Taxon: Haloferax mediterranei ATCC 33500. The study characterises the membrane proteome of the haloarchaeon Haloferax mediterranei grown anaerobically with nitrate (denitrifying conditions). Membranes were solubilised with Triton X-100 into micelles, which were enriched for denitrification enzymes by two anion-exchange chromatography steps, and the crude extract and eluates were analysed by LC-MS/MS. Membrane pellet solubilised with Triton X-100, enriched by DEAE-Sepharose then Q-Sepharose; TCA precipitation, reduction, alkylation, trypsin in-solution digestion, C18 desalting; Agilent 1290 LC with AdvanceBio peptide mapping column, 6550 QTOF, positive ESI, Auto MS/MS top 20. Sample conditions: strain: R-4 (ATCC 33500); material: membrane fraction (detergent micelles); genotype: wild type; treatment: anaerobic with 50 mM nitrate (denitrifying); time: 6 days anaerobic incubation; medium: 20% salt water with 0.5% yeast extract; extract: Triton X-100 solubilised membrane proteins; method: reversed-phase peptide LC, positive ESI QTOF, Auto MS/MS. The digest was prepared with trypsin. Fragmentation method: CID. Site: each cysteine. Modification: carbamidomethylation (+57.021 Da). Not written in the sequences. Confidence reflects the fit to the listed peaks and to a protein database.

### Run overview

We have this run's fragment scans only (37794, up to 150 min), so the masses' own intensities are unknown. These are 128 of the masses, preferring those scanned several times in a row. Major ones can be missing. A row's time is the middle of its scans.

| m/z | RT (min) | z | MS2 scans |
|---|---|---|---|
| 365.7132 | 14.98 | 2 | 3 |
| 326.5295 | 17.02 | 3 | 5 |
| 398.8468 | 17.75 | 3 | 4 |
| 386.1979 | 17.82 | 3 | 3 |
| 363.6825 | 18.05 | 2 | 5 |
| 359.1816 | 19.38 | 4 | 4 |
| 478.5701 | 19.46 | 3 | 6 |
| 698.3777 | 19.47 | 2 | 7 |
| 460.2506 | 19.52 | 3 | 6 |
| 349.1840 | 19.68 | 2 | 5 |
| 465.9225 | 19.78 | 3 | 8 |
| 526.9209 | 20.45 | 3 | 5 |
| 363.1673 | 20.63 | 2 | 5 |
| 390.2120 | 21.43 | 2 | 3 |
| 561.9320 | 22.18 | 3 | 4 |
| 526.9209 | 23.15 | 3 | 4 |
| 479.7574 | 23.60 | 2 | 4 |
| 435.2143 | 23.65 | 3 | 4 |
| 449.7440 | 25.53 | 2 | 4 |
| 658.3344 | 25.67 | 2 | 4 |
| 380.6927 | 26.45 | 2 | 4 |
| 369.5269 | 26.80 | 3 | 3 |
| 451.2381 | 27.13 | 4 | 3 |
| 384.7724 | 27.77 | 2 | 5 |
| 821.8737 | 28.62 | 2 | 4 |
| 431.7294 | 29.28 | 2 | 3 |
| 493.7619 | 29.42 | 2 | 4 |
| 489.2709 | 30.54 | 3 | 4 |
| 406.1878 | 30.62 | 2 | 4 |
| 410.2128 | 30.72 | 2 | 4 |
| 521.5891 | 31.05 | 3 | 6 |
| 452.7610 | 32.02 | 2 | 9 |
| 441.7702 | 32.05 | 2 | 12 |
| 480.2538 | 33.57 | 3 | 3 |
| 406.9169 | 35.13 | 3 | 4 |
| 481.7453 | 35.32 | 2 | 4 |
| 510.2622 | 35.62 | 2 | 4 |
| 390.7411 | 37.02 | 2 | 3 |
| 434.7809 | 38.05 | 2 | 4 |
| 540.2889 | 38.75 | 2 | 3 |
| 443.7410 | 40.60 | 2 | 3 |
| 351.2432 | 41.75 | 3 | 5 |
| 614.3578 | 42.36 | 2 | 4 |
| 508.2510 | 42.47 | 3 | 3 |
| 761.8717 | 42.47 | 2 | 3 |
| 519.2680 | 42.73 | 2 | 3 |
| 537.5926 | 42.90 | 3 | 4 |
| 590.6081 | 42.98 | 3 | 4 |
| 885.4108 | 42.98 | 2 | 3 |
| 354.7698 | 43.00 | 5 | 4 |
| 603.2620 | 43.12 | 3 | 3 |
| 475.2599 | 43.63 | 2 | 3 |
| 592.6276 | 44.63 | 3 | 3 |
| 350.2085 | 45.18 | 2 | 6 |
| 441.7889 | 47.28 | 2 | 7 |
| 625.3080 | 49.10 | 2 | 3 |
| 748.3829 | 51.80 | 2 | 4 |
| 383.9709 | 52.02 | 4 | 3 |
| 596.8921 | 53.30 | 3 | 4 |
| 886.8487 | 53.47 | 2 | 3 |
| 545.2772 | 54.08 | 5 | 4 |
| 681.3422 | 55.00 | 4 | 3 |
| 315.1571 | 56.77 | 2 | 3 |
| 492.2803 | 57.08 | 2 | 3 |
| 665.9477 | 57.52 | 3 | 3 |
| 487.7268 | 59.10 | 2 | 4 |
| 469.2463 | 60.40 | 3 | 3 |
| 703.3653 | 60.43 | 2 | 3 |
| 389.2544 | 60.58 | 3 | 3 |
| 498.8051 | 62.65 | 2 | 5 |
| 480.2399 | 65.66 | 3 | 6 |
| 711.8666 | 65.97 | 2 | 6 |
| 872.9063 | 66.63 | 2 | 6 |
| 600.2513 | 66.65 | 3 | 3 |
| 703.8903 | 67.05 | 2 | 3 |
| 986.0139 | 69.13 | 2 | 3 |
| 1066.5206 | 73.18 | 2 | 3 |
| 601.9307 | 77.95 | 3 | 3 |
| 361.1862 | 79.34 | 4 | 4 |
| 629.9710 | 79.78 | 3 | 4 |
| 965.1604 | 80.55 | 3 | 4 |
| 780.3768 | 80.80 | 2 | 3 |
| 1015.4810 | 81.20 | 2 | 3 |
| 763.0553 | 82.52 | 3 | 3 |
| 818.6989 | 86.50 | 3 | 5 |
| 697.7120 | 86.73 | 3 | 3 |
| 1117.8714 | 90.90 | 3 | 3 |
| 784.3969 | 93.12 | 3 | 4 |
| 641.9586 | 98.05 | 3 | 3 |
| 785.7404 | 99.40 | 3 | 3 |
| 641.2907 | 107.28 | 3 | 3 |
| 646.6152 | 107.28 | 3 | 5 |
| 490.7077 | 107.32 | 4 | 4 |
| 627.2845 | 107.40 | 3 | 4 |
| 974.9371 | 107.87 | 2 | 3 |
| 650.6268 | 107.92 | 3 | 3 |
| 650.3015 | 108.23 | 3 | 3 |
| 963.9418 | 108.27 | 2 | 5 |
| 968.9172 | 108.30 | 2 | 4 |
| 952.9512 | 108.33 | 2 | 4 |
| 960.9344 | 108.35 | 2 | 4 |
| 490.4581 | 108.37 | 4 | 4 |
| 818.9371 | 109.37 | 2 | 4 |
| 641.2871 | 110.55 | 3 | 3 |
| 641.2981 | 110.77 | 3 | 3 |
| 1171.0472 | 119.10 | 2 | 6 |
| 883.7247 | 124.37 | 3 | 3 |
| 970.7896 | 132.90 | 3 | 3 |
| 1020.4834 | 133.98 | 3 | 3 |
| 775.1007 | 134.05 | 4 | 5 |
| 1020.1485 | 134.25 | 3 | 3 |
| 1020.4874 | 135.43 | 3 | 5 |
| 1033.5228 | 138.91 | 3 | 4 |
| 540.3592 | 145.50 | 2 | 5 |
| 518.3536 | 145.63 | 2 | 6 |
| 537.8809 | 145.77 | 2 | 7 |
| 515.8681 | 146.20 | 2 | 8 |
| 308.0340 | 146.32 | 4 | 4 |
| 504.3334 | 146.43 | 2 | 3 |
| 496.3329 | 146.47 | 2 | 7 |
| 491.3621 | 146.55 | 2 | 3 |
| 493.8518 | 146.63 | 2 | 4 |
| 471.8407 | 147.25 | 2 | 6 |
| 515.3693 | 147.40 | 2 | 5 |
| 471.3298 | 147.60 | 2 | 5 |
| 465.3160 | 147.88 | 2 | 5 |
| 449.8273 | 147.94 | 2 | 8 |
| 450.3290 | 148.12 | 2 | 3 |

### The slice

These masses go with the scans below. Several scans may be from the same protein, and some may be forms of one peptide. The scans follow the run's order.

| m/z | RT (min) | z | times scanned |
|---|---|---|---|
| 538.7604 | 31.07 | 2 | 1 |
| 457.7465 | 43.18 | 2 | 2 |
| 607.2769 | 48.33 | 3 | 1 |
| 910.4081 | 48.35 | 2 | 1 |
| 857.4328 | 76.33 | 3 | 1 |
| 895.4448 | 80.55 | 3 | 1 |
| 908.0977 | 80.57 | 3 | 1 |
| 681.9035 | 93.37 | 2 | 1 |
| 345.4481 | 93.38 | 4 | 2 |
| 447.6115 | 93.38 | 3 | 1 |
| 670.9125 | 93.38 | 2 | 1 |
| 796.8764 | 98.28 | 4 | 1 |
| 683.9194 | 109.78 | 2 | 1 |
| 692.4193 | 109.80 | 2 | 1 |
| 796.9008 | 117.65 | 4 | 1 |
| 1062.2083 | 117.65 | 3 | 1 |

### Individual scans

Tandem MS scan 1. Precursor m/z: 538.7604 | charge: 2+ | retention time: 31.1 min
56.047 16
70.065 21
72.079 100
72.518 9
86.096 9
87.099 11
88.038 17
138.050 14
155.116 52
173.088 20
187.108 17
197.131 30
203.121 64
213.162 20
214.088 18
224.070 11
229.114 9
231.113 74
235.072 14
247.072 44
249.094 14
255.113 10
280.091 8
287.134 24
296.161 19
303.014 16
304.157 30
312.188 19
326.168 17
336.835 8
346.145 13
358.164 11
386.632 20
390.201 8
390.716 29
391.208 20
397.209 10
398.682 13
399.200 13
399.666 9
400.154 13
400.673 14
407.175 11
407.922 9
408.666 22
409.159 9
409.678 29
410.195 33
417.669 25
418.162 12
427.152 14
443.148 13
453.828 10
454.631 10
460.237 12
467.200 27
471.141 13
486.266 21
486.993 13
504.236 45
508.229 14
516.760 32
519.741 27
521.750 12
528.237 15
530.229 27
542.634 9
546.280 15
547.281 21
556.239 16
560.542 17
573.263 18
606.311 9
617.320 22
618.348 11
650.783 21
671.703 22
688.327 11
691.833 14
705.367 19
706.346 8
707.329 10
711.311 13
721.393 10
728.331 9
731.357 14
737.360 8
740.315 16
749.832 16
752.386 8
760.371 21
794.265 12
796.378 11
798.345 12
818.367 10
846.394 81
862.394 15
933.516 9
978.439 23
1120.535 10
Top hit: VMDNLAEER (95%)
From: Elongation factor 1-alpha (tef1A, I3R1H3)
Fragment ions:
304.157: y2
504.236: y4
617.320: y5
731.357: y6
846.394: y7
231.113: b2
346.145: b3
573.263: b5
287.134: y2-NH3
443.148: b4-NH3
556.239: b5-NH3
203.121: a2
530.229: precursor-NH3 2+
72.079: imm(V)
86.096: imm(L/I)
88.038: imm(D)

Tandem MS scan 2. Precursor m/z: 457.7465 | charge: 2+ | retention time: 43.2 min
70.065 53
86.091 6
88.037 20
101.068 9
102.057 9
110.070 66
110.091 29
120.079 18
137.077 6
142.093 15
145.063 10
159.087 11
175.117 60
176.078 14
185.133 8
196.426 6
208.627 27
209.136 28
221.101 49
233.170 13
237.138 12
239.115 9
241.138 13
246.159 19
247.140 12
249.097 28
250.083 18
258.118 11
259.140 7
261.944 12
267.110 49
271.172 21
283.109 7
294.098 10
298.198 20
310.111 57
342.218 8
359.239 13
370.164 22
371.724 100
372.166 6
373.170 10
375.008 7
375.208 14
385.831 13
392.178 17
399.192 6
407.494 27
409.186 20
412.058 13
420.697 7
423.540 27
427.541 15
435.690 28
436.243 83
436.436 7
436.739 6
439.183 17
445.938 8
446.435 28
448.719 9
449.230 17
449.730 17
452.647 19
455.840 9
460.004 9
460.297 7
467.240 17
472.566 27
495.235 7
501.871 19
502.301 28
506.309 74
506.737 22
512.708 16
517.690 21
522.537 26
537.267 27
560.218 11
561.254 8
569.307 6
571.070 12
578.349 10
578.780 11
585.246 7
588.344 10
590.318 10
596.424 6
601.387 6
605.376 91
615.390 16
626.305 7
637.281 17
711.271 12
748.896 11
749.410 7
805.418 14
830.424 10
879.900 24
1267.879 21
Top hit: (carb)-EHVFLAR (90%)
From: Elongation factor 1-alpha (tef1A, I3R1H3)
Fragment ions:
175.117: y1
246.159: y2
359.239: y3
506.309: y4
605.376: y5
371.724: y6 2+
310.111: b2
409.186: b3
342.218: y3-NH3
588.344: y5-NH3
145.063: a1
449.230: precursor-NH3 2+
110.070: imm(H)
120.079: imm(F)
449.730: precursor-NH3 2+ 13C

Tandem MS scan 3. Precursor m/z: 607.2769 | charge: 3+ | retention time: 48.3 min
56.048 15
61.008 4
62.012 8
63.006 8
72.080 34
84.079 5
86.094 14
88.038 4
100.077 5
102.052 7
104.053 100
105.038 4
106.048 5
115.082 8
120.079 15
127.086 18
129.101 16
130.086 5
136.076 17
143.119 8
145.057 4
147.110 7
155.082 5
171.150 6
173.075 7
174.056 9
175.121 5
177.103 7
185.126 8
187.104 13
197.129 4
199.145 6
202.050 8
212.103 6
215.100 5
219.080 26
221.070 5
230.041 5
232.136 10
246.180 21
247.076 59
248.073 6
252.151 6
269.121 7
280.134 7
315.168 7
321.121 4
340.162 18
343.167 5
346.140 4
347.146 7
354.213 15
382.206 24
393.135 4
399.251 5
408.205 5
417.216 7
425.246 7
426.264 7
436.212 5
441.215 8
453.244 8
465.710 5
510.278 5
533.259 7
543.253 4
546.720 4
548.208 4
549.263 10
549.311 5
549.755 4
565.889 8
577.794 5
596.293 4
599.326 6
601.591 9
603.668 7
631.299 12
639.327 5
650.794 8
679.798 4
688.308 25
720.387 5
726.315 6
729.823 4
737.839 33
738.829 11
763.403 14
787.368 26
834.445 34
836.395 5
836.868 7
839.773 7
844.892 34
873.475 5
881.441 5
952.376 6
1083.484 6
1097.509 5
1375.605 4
Top hit: MDVVDYSEDKYNDVK (99%)
From: Elongation factor 1-alpha (tef1A, I3R1H3)
Fragment ions:
246.180: y2
881.441: y7
441.215: y7 2+
1097.509: y9
549.263: y9 2+
1375.605: y11
688.308: y11 2+
737.839: y12 2+
787.368: y13 2+
844.892: y14 2+
247.076: b2
346.140: b3
129.101: y1-H2O
130.086: y1-NH3
115.082: y2-NH3 2+
679.798: y11-NH3 2+
219.080: a2
601.591: precursor-NH3 3+
171.150: internal VV-CO
199.145: internal VV
72.080: imm(V)
104.053: imm(M)
136.076: imm(Y)

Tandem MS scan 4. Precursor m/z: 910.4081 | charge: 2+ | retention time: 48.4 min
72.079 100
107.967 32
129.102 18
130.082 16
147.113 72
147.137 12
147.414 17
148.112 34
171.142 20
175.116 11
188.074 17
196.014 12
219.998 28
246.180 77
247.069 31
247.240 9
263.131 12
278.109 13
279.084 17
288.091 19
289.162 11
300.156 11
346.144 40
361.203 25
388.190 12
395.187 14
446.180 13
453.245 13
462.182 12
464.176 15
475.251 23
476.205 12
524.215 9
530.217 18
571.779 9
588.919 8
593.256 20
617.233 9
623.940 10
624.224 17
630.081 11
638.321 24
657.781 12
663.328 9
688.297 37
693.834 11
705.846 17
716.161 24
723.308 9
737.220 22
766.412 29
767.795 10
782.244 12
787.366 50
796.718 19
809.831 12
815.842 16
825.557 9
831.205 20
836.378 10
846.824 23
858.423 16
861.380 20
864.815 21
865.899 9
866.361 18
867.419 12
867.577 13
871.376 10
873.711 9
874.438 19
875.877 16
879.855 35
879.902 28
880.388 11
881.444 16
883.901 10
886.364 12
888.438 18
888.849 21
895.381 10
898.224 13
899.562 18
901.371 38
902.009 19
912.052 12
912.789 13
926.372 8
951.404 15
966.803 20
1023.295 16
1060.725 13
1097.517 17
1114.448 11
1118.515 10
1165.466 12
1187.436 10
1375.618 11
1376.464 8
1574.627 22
The same neutral mass as scan 3, at another charge and at about the same time. Shared peaks include that scan's b3, y2, y7, y9, y11, y11 2+ and y13 2+.
Top hit: MDVVDYSEDKYNDVK (99%)
From: Elongation factor 1-alpha (tef1A, I3R1H3)
Fragment ions:
147.113: y1
246.180: y2
361.203: y3
475.251: y4
638.321: y5
766.412: y6
881.444: y7
1097.517: y9
1375.618: y11
688.297: y11 2+
787.366: y13 2+
346.144: b3
723.308: b6
1574.627: b13
129.102: y1-H2O
836.378: y14-NH3 2+
1165.466: b10-NH3
72.079: imm(V)

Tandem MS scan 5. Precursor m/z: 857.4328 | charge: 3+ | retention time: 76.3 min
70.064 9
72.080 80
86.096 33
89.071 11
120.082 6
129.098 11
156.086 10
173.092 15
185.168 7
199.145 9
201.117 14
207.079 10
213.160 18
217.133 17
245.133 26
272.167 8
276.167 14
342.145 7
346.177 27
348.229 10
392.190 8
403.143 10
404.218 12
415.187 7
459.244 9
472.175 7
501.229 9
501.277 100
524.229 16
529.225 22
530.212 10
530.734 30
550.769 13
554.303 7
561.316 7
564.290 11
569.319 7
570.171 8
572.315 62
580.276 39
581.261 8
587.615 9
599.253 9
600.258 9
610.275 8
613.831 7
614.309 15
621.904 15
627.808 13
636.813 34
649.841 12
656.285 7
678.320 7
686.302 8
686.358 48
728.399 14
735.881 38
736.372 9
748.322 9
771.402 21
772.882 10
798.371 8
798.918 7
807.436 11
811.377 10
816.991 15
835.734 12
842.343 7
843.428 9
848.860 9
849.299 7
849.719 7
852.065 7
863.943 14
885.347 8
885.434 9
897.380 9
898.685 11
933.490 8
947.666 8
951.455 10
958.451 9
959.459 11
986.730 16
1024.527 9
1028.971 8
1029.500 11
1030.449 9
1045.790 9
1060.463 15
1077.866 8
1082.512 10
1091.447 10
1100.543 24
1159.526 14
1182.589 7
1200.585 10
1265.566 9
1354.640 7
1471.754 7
Top hit: MITGASQADNAVLVVAADDGVAPQTR (99%)
From: Elongation factor 1-alpha (tef1A, I3R1H3)
Fragment ions:
276.167: y2
404.218: y3
501.277: y4
572.315: y5
728.399: y7
843.428: y8
958.451: y9
1029.500: y10
1100.543: y11
550.769: y11 2+
649.841: y13 2+
245.133: b2
346.177: b3
1060.463: b11
1159.526: b12
554.303: y5-H2O
1082.512: y11-H2O
1182.589: y12-NH3
217.133: a2
70.064: imm(P)
72.080: imm(V)
86.096: imm(L/I)

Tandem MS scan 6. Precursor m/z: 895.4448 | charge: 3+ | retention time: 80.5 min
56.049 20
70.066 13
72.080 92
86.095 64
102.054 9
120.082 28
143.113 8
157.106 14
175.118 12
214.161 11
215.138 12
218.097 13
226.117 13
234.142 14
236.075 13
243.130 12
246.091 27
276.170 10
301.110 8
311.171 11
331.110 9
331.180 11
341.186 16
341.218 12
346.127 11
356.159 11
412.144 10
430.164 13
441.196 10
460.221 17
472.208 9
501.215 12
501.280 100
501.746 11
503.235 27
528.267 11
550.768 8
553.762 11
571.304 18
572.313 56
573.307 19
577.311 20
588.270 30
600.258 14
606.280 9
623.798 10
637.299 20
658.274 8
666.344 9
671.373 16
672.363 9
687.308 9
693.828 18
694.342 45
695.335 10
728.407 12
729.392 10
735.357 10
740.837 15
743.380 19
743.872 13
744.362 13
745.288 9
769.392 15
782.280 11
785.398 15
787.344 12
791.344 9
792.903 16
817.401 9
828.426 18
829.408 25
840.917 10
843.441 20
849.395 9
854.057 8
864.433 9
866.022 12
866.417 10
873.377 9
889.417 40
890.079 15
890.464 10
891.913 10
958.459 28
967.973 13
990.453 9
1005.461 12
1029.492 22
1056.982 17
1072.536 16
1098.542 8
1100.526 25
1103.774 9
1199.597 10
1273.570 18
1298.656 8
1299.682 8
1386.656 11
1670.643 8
Compared with scan 5, this peptide measures about 114.04 Da heavier. The peaks in common include that scan's y4, y5, y7, y8, y9, y10, y11 and y11 2+. Shifted by that mass: that scan's b3 to 460.221 (b4 here), b12 to 1273.570 (b13 here).
Top hit: NMITGASQADNAVLVVAADDGVAPQTR (99%)
From: Elongation factor 1-alpha (tef1A, I3R1H3)
Fragment ions:
175.118: y1
276.170: y2
501.280: y4
572.313: y5
671.373: y6
728.407: y7
843.441: y8
958.459: y9
1029.492: y10
1100.526: y11
550.768: y11 2+
1199.597: y12
1298.656: y13
246.091: b2
460.221: b4
588.270: b6
1273.570: b13
1386.656: b14
157.106: y1-H2O
658.274: b7-NH3
218.097: a2
331.180: a3
341.218: internal VVAA
70.066: imm(P)
72.080: imm(V)
86.095: imm(L/I)

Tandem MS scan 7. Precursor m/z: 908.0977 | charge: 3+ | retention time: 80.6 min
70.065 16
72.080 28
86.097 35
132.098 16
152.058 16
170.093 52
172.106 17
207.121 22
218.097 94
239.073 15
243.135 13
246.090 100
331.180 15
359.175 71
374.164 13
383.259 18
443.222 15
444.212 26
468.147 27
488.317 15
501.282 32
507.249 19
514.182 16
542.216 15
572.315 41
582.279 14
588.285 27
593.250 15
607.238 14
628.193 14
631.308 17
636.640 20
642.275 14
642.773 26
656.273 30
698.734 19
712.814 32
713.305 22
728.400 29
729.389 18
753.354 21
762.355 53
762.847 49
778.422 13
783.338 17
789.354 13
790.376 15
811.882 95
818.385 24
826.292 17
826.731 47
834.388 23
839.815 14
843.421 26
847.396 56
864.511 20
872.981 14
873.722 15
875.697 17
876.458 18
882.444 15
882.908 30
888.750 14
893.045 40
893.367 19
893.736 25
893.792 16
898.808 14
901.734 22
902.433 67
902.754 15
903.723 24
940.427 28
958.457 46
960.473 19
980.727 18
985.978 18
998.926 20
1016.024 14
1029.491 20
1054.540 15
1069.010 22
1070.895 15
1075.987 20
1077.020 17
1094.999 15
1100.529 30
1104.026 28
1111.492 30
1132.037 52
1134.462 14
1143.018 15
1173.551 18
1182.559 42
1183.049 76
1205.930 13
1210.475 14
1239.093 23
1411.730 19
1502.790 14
Compared with scan 6, this peptide measures about 37.96 Da heavier. Recurring here: that scan's b6, y4, y5, y7, y8, y9, y10 and y11.
Top hit: NMITGASQADNAVLVVAADDGVAPQTR with a calcium ion in place of two protons (+37.947 Da) (unlocalised) (90%)
From: Elongation factor 1-alpha (tef1A, I3R1H3)
Fragment ions:
501.282: y4
572.315: y5
728.400: y7
843.421: y8
958.457: y9
1029.491: y10
1100.529: y11
1411.730: y14
960.473: y19 2+
1132.037: y23 2+
1182.559: y24 2+
1239.093: y25 2+
246.090: b2
359.175: b3
588.285: b6
1094.999: y22-NH3 2+
1173.551: y24-H2O 2+
218.097: a2
331.180: a3
902.433: precursor-NH3 3+
70.065: imm(P)
72.080: imm(V)
86.097: imm(L/I)

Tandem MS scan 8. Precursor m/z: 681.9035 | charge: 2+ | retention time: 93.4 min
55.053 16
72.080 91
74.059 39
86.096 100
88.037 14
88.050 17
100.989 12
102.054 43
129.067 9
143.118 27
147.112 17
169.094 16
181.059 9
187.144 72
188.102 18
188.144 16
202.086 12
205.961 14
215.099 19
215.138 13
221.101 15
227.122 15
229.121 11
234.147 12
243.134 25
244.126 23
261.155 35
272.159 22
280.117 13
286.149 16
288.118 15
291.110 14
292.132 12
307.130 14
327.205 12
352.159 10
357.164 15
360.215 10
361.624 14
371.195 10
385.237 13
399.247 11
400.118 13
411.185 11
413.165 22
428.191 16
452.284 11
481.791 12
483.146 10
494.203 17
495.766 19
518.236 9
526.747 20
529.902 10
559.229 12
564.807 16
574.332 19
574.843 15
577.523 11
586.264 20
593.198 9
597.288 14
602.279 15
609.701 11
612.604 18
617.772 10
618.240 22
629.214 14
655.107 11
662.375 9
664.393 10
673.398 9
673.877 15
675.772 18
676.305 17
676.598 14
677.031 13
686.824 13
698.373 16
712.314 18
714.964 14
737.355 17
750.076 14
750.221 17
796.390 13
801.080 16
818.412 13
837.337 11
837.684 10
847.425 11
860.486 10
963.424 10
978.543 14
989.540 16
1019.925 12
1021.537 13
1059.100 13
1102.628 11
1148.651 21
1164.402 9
Top hit: no peptide assigned

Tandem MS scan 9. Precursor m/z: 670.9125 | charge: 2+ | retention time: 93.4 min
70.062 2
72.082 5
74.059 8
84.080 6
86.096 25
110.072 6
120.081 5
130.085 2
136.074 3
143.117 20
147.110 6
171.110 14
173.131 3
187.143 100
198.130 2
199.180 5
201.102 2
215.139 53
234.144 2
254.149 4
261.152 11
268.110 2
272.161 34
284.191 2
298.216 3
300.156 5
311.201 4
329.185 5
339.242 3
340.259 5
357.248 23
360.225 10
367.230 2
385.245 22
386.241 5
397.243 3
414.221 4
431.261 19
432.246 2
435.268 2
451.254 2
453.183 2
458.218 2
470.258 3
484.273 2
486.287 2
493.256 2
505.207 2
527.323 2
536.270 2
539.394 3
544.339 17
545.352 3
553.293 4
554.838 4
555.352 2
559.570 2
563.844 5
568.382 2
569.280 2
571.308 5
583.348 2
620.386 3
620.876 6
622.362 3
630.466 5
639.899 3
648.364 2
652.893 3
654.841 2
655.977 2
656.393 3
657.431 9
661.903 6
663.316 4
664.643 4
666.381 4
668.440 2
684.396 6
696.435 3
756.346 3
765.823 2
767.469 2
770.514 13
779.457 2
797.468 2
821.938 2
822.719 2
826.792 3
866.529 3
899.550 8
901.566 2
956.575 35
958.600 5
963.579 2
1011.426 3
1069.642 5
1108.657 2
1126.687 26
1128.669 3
Top hit: TLGIGELIIAVNK (99%)
From: Elongation factor 1-alpha (tef1A, I3R1H3)
Fragment ions:
261.152: y2
360.225: y3
431.261: y4
544.339: y5
657.431: y6
770.514: y7
899.550: y8
956.575: y9
1069.642: y10
1126.687: y11
563.844: y11 2+
620.386: y12 2+
215.139: b2
272.161: b3
385.245: b4
571.308: b6
684.396: b7
797.468: b8
130.085: y1-NH3
527.323: y5-NH3
1108.657: y11-H2O
554.838: y11-H2O 2+
254.149: b3-H2O
367.230: b4-H2O
553.293: b6-H2O
666.381: b7-H2O
779.457: b8-H2O
963.579: b10-H2O
187.143: a2
357.248: a4
656.393: a7
661.903: precursor-H2O 2+
300.156: internal IGE
340.259: internal LII
72.082: imm(V)
74.059: imm(T)
84.080: imm(K-NH3)
86.096: imm(L/I)

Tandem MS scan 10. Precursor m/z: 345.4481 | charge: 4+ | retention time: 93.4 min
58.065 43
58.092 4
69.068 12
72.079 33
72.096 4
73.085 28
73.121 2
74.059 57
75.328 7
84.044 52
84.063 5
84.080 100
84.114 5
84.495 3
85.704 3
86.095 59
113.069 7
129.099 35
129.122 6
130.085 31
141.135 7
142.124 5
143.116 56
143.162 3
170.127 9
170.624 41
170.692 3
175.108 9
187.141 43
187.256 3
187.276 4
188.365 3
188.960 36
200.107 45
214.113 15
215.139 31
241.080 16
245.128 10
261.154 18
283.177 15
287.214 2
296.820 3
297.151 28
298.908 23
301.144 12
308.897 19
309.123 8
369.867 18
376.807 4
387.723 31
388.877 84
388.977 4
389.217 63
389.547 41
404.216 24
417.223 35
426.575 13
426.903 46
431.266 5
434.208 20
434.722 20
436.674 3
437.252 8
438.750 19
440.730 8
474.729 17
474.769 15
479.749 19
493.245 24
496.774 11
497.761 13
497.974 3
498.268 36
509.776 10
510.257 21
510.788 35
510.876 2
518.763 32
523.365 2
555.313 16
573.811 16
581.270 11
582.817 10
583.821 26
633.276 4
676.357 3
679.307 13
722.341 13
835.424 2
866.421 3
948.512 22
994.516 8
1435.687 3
Against scan 9, the neutral mass is about 37.95 Da heavier. The peaks in common include that scan's b2, y2 and y4. Moved by the same mass, divided by the ion's charge: that scan's b7 to 722.341, b8 to 835.424, y9 to 994.516, y11 2+ to 582.817.
Top hit: TLGIGELIIAVNK + a potassium ion in place of a proton (+37.956 Da) (site open) (90%)
From: Elongation factor 1-alpha (tef1A, I3R1H3)
Fragment ions:
74.059: y1 2+
261.154: y2
431.266: y4
994.516: y9
497.761: y9 2+
582.817: y11 2+
215.139: b2
722.341: b7
835.424: b8
948.512: b9
130.085: y1-NH3
573.811: y11-H2O 2+
187.141: a2
72.079: imm(V)
84.080: imm(K-NH3)
86.095: imm(L/I)

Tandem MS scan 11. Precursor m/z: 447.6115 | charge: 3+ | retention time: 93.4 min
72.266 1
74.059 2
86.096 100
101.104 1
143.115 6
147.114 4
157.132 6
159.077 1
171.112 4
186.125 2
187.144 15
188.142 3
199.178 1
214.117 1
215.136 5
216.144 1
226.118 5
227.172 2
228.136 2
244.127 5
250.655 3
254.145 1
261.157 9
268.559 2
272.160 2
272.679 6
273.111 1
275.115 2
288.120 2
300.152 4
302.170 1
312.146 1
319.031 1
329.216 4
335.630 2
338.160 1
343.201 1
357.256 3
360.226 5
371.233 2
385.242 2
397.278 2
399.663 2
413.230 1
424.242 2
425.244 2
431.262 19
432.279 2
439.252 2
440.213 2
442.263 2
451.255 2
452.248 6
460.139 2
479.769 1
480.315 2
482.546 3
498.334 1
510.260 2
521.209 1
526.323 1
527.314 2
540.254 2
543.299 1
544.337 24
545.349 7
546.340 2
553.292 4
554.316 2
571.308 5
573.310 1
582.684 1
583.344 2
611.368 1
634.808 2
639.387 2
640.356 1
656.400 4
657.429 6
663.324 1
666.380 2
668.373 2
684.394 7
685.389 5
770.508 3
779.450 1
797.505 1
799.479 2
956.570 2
Same neutral mass as scan 9, at another charge and at about the same time. The peaks in common include that scan's b7, y2, y3, y4, y5, y6, y7 and y9.
Top hit: TLGIGELIIAVNK (99%)
From: Elongation factor 1-alpha (tef1A, I3R1H3)
Fragment ions:
147.114: y1
261.157: y2
360.226: y3
431.262: y4
544.337: y5
272.679: y5 2+
657.429: y6
329.216: y6 2+
770.508: y7
956.570: y9
215.136: b2
272.160: b3
385.242: b4
442.263: b5
571.308: b6
684.394: b7
244.127: y2-NH3
343.201: y3-NH3
527.314: y5-NH3
526.323: y10-H2O 2+
254.145: b3-H2O
553.292: b6-H2O
666.380: b7-H2O
187.144: a2
656.400: a7
171.112: internal LG
186.125: internal VN-CO
214.117: internal VN
397.278: internal IIAV
74.059: imm(T)
86.096: imm(L/I)

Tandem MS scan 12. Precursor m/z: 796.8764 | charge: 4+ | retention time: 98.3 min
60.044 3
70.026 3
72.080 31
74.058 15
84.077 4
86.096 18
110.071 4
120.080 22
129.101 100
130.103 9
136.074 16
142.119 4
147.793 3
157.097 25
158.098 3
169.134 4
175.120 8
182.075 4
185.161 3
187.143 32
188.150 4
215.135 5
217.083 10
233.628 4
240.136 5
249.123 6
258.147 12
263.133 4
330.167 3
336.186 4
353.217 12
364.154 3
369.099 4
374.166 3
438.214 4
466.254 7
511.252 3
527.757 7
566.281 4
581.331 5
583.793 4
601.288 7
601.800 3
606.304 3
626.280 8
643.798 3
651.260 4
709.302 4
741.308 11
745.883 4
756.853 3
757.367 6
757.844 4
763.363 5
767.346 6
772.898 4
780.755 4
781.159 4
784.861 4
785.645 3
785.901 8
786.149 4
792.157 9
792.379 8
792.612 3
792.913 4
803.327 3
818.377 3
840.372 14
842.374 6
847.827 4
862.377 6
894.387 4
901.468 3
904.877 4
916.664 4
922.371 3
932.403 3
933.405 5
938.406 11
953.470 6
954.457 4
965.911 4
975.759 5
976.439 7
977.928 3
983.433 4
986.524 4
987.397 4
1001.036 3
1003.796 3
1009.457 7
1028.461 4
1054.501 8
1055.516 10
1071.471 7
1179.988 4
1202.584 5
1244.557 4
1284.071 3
Top hit: GVTIDIAHQEFDTDEFYFTIVDCPGHR picked at isotope +2 (90%)
From: Elongation factor 1-alpha (tef1A, I3R1H3)
Fragment ions:
175.120: y1
466.254: y4
233.628: y4 2+
626.280: y5
741.308: y6
840.372: y7
953.470: y8
1054.501: y9
527.757: y9 2+
601.288: y10 2+
975.759: y24 3+
1009.457: y25 3+
157.097: b2
258.147: b3
606.304: b11 2+
977.928: y16-NH3 2+
1179.988: y19-NH3 2+
1284.071: y21-NH3 2+
240.136: b3-H2O
353.217: b4-H2O
581.331: b6-H2O
129.101: a2
217.083: internal DT
249.123: internal FT
330.167: internal TID
72.080: imm(V)
74.058: imm(T)
86.096: imm(L/I)
110.071: imm(H)
120.080: imm(F)
136.074: imm(Y)
130.103: a2 13C

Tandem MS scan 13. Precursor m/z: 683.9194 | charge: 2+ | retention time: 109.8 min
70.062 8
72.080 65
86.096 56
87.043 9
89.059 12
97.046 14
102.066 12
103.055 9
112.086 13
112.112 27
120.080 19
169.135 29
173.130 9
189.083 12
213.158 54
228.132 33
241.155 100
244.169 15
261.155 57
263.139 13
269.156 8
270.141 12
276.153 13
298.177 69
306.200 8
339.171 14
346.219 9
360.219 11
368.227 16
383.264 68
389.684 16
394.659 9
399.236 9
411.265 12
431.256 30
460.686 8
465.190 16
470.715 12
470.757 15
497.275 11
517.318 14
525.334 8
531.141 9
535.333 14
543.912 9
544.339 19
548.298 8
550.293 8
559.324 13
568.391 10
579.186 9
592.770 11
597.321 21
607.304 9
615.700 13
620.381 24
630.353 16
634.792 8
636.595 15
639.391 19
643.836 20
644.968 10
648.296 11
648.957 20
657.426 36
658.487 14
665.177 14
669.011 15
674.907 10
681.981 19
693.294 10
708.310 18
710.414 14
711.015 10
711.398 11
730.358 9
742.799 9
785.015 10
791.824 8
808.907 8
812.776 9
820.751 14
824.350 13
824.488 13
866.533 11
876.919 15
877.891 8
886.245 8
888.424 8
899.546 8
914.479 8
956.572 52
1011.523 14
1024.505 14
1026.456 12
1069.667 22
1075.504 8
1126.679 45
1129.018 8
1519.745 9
Against scan 11, the neutral mass is about 26.01 Da heavier. Recurring here: that scan's y2, y3, y4, y5, y6 and y9. Moved by the same mass: scan 11's b2 to 241.155, b3 to 298.177, b6 to 597.321, b7 to 710.414.
Top hit: (+26)-TLGIGELIIAVNK (85%)
From: Elongation factor 1-alpha (tef1A, I3R1H3)
Fragment ions:
261.155: y2
360.219: y3
431.256: y4
544.339: y5
657.426: y6
899.546: y8
956.572: y9
1069.667: y10
535.333: y10 2+
1126.679: y11
620.381: y12 2+
241.155: b2
298.177: b3
411.265: b4
597.321: b6
710.414: b7
213.158: a2
383.264: a4
674.907: precursor-H2O 2+
228.132: internal GIG
72.080: imm(V)
86.096: imm(L/I)

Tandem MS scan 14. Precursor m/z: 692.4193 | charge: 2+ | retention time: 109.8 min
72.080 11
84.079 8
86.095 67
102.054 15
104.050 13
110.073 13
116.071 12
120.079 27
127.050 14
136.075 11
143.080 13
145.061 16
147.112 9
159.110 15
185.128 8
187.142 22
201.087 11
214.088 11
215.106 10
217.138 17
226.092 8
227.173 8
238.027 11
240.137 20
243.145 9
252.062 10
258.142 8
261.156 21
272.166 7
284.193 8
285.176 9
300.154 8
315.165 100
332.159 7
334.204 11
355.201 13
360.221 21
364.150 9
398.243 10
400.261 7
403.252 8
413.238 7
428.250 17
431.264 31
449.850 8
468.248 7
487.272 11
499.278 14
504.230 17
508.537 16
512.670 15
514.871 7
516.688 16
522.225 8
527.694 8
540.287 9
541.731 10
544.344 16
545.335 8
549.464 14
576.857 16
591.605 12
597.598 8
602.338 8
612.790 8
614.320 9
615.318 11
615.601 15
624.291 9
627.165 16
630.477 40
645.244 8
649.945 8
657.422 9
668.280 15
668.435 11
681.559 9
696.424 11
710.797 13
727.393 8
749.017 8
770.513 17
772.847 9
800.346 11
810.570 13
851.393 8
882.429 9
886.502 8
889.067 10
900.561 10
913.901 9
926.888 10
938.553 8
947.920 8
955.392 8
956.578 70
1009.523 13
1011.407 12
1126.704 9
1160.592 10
Against scan 11, this peptide measures about 43.01 Da heavier. Shared peaks include that scan's y1, y2, y3, y4, y5, y6, y7 and y9. Moved by the same mass: scan 11's b2 to 258.142, b3 to 315.165, b4 to 428.250, b6 to 614.320, b7 to 727.393.
Top hit: (carb)-TLGIGELIIAVNK (90%)
From: Elongation factor 1-alpha (tef1A, I3R1H3)
Fragment ions:
147.112: y1
261.156: y2
360.221: y3
431.264: y4
544.344: y5
657.422: y6
770.513: y7
956.578: y9
1126.704: y11
145.061: b1
258.142: b2
315.165: b3
428.250: b4
614.320: b6
727.393: b7
243.145: y2-H2O
938.553: y9-H2O
240.137: b2-H2O
300.154: internal IGE
413.238: internal IGEL
72.080: imm(V)
86.095: imm(L/I)
102.054: imm(E)

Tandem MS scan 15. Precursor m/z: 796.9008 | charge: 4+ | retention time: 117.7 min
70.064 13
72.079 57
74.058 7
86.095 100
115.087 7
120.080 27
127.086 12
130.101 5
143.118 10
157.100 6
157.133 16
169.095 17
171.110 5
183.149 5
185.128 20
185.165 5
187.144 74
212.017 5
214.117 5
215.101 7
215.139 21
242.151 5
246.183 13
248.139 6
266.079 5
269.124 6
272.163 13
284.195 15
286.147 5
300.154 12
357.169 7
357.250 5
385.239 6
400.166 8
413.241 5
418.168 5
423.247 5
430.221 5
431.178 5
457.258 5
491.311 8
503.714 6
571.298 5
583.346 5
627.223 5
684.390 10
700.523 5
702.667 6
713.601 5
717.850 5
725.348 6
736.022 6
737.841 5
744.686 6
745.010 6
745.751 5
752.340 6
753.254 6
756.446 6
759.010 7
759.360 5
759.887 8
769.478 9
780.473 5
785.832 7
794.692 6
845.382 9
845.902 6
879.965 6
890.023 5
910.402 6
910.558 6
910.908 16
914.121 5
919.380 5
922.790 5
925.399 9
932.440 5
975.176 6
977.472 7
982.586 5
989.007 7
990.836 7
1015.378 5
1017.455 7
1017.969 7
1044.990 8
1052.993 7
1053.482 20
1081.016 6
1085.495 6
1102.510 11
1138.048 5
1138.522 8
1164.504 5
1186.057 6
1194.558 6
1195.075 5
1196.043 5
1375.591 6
Top hit: TLGIGELIIAVNKMDVVDYSEDK(carb)YNDVK (15%); alternatively TLGIGELIIAVNK(carb)MDVVDYSEDKYNDVK (15%); alternatively TLGIGELIIAVNKMDVVDYSEDKYNDVK(carb) (10%)
From: Elongation factor 1-alpha (tef1A, I3R1H3), if the peptide is right
Fragment ions, taking the likeliest candidate:
246.183: y2
1053.482: y8
1052.993: y17 2+
1102.510: y18 2+
1138.048: y19 2+
759.010: y19 3+
1194.558: y20 2+
990.836: y26 3+
215.139: b2
272.163: b3
385.239: b4
571.298: b6
684.390: b7
910.558: b9
1186.057: y20-NH3 2+
187.144: a2
357.250: a4
284.195: internal LGI
300.154: internal IGE
413.241: internal IGEL
72.079: imm(V)
86.095: imm(L/I)

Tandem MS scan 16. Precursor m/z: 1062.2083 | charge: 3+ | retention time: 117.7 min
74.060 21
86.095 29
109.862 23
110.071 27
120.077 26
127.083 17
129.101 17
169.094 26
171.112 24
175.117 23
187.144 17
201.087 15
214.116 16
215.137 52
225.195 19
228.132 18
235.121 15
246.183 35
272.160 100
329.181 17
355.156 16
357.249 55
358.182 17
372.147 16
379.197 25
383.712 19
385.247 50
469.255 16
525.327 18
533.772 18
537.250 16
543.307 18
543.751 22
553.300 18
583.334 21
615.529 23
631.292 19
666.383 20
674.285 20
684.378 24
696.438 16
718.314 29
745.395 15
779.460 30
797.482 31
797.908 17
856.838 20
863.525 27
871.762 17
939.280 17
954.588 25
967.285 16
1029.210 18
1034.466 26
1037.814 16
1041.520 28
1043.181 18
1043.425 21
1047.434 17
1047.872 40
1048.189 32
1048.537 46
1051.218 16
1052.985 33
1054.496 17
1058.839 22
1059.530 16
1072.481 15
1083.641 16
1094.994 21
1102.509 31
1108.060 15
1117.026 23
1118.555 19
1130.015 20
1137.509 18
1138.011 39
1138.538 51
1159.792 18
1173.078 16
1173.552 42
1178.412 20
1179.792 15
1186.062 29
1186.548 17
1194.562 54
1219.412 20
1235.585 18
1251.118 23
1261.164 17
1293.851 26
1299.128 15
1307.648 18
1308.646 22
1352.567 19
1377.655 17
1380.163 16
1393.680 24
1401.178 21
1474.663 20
Top hit: TLGIGELIIAVNKMDVVDYSEDKYNDVK(carb) (20%); alternatively TLGIGELIIAVNK(carb)MDVVDYSEDKYNDVK (20%)
From: Elongation factor 1-alpha (tef1A, I3R1H3), if the peptide is right
Fragment ions, taking the likeliest candidate:
1052.985: y17 2+
1102.509: y18 2+
1138.011: y19 2+
1194.562: y20 2+
1251.118: y21 2+
1307.648: y22 2+
215.137: b2
272.160: b3
385.247: b4
797.482: b8
1186.062: y20-NH3 2+
1299.128: y22-NH3 2+
553.300: b6-H2O
666.383: b7-H2O
779.460: b8-H2O
74.060: a1
187.144: a2
357.249: a4
228.132: internal GIG
86.095: imm(L/I)

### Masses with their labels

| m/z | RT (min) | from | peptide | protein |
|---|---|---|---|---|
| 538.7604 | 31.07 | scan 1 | VMDNLAEER | tef1A |
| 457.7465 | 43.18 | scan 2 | (carb)-EHVFLAR | tef1A |
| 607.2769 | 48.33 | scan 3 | MDVVDYSEDKYNDVK | tef1A |
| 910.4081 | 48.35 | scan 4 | MDVVDYSEDKYNDVK | tef1A |
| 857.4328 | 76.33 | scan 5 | MITGASQADNAVLVVAADDGVAPQTR | tef1A |
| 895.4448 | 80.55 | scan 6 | NMITGASQADNAVLVVAADDGVAPQTR | tef1A |
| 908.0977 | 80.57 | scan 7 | NMITGASQADNAVLVVAADDGVAPQTR and a calcium ion in place of two protons (+37.947 Da), position not fixed by the fragments | tef1A |
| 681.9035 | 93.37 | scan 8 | not assigned | - |
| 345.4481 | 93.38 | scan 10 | TLGIGELIIAVNK with a potassium ion in place of a proton (+37.956 Da) (unlocalised) | tef1A |
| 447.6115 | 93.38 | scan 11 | TLGIGELIIAVNK | tef1A |
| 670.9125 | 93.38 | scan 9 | TLGIGELIIAVNK | tef1A |
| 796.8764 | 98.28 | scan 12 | GVTIDIAHQEFDTDEFYFTIVDCPGHR picked at isotope +2 | tef1A |
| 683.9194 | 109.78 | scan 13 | (+26)-TLGIGELIIAVNK | tef1A |
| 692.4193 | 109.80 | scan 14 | (carb)-TLGIGELIIAVNK | tef1A |
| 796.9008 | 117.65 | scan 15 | TLGIGELIIAVNKMDVVDYSEDK(carb)YNDVK (only a guess) | tef1A, if the peptide is right |
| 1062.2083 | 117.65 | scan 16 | TLGIGELIIAVNKMDVVDYSEDKYNDVK(carb) (only a guess) | tef1A, if the peptide is right |

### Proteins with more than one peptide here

- Scans 1, 2, 3, 4, 5, 6, 7, 9, 10, 11, 12, 13 and 14: 7 peptides of Elongation factor 1-alpha (tef1A, I3R1H3). These scans cover residues 58-66, 69-95 and 100-161 of its 421 residues. Scans 15 and 16 may belong here too.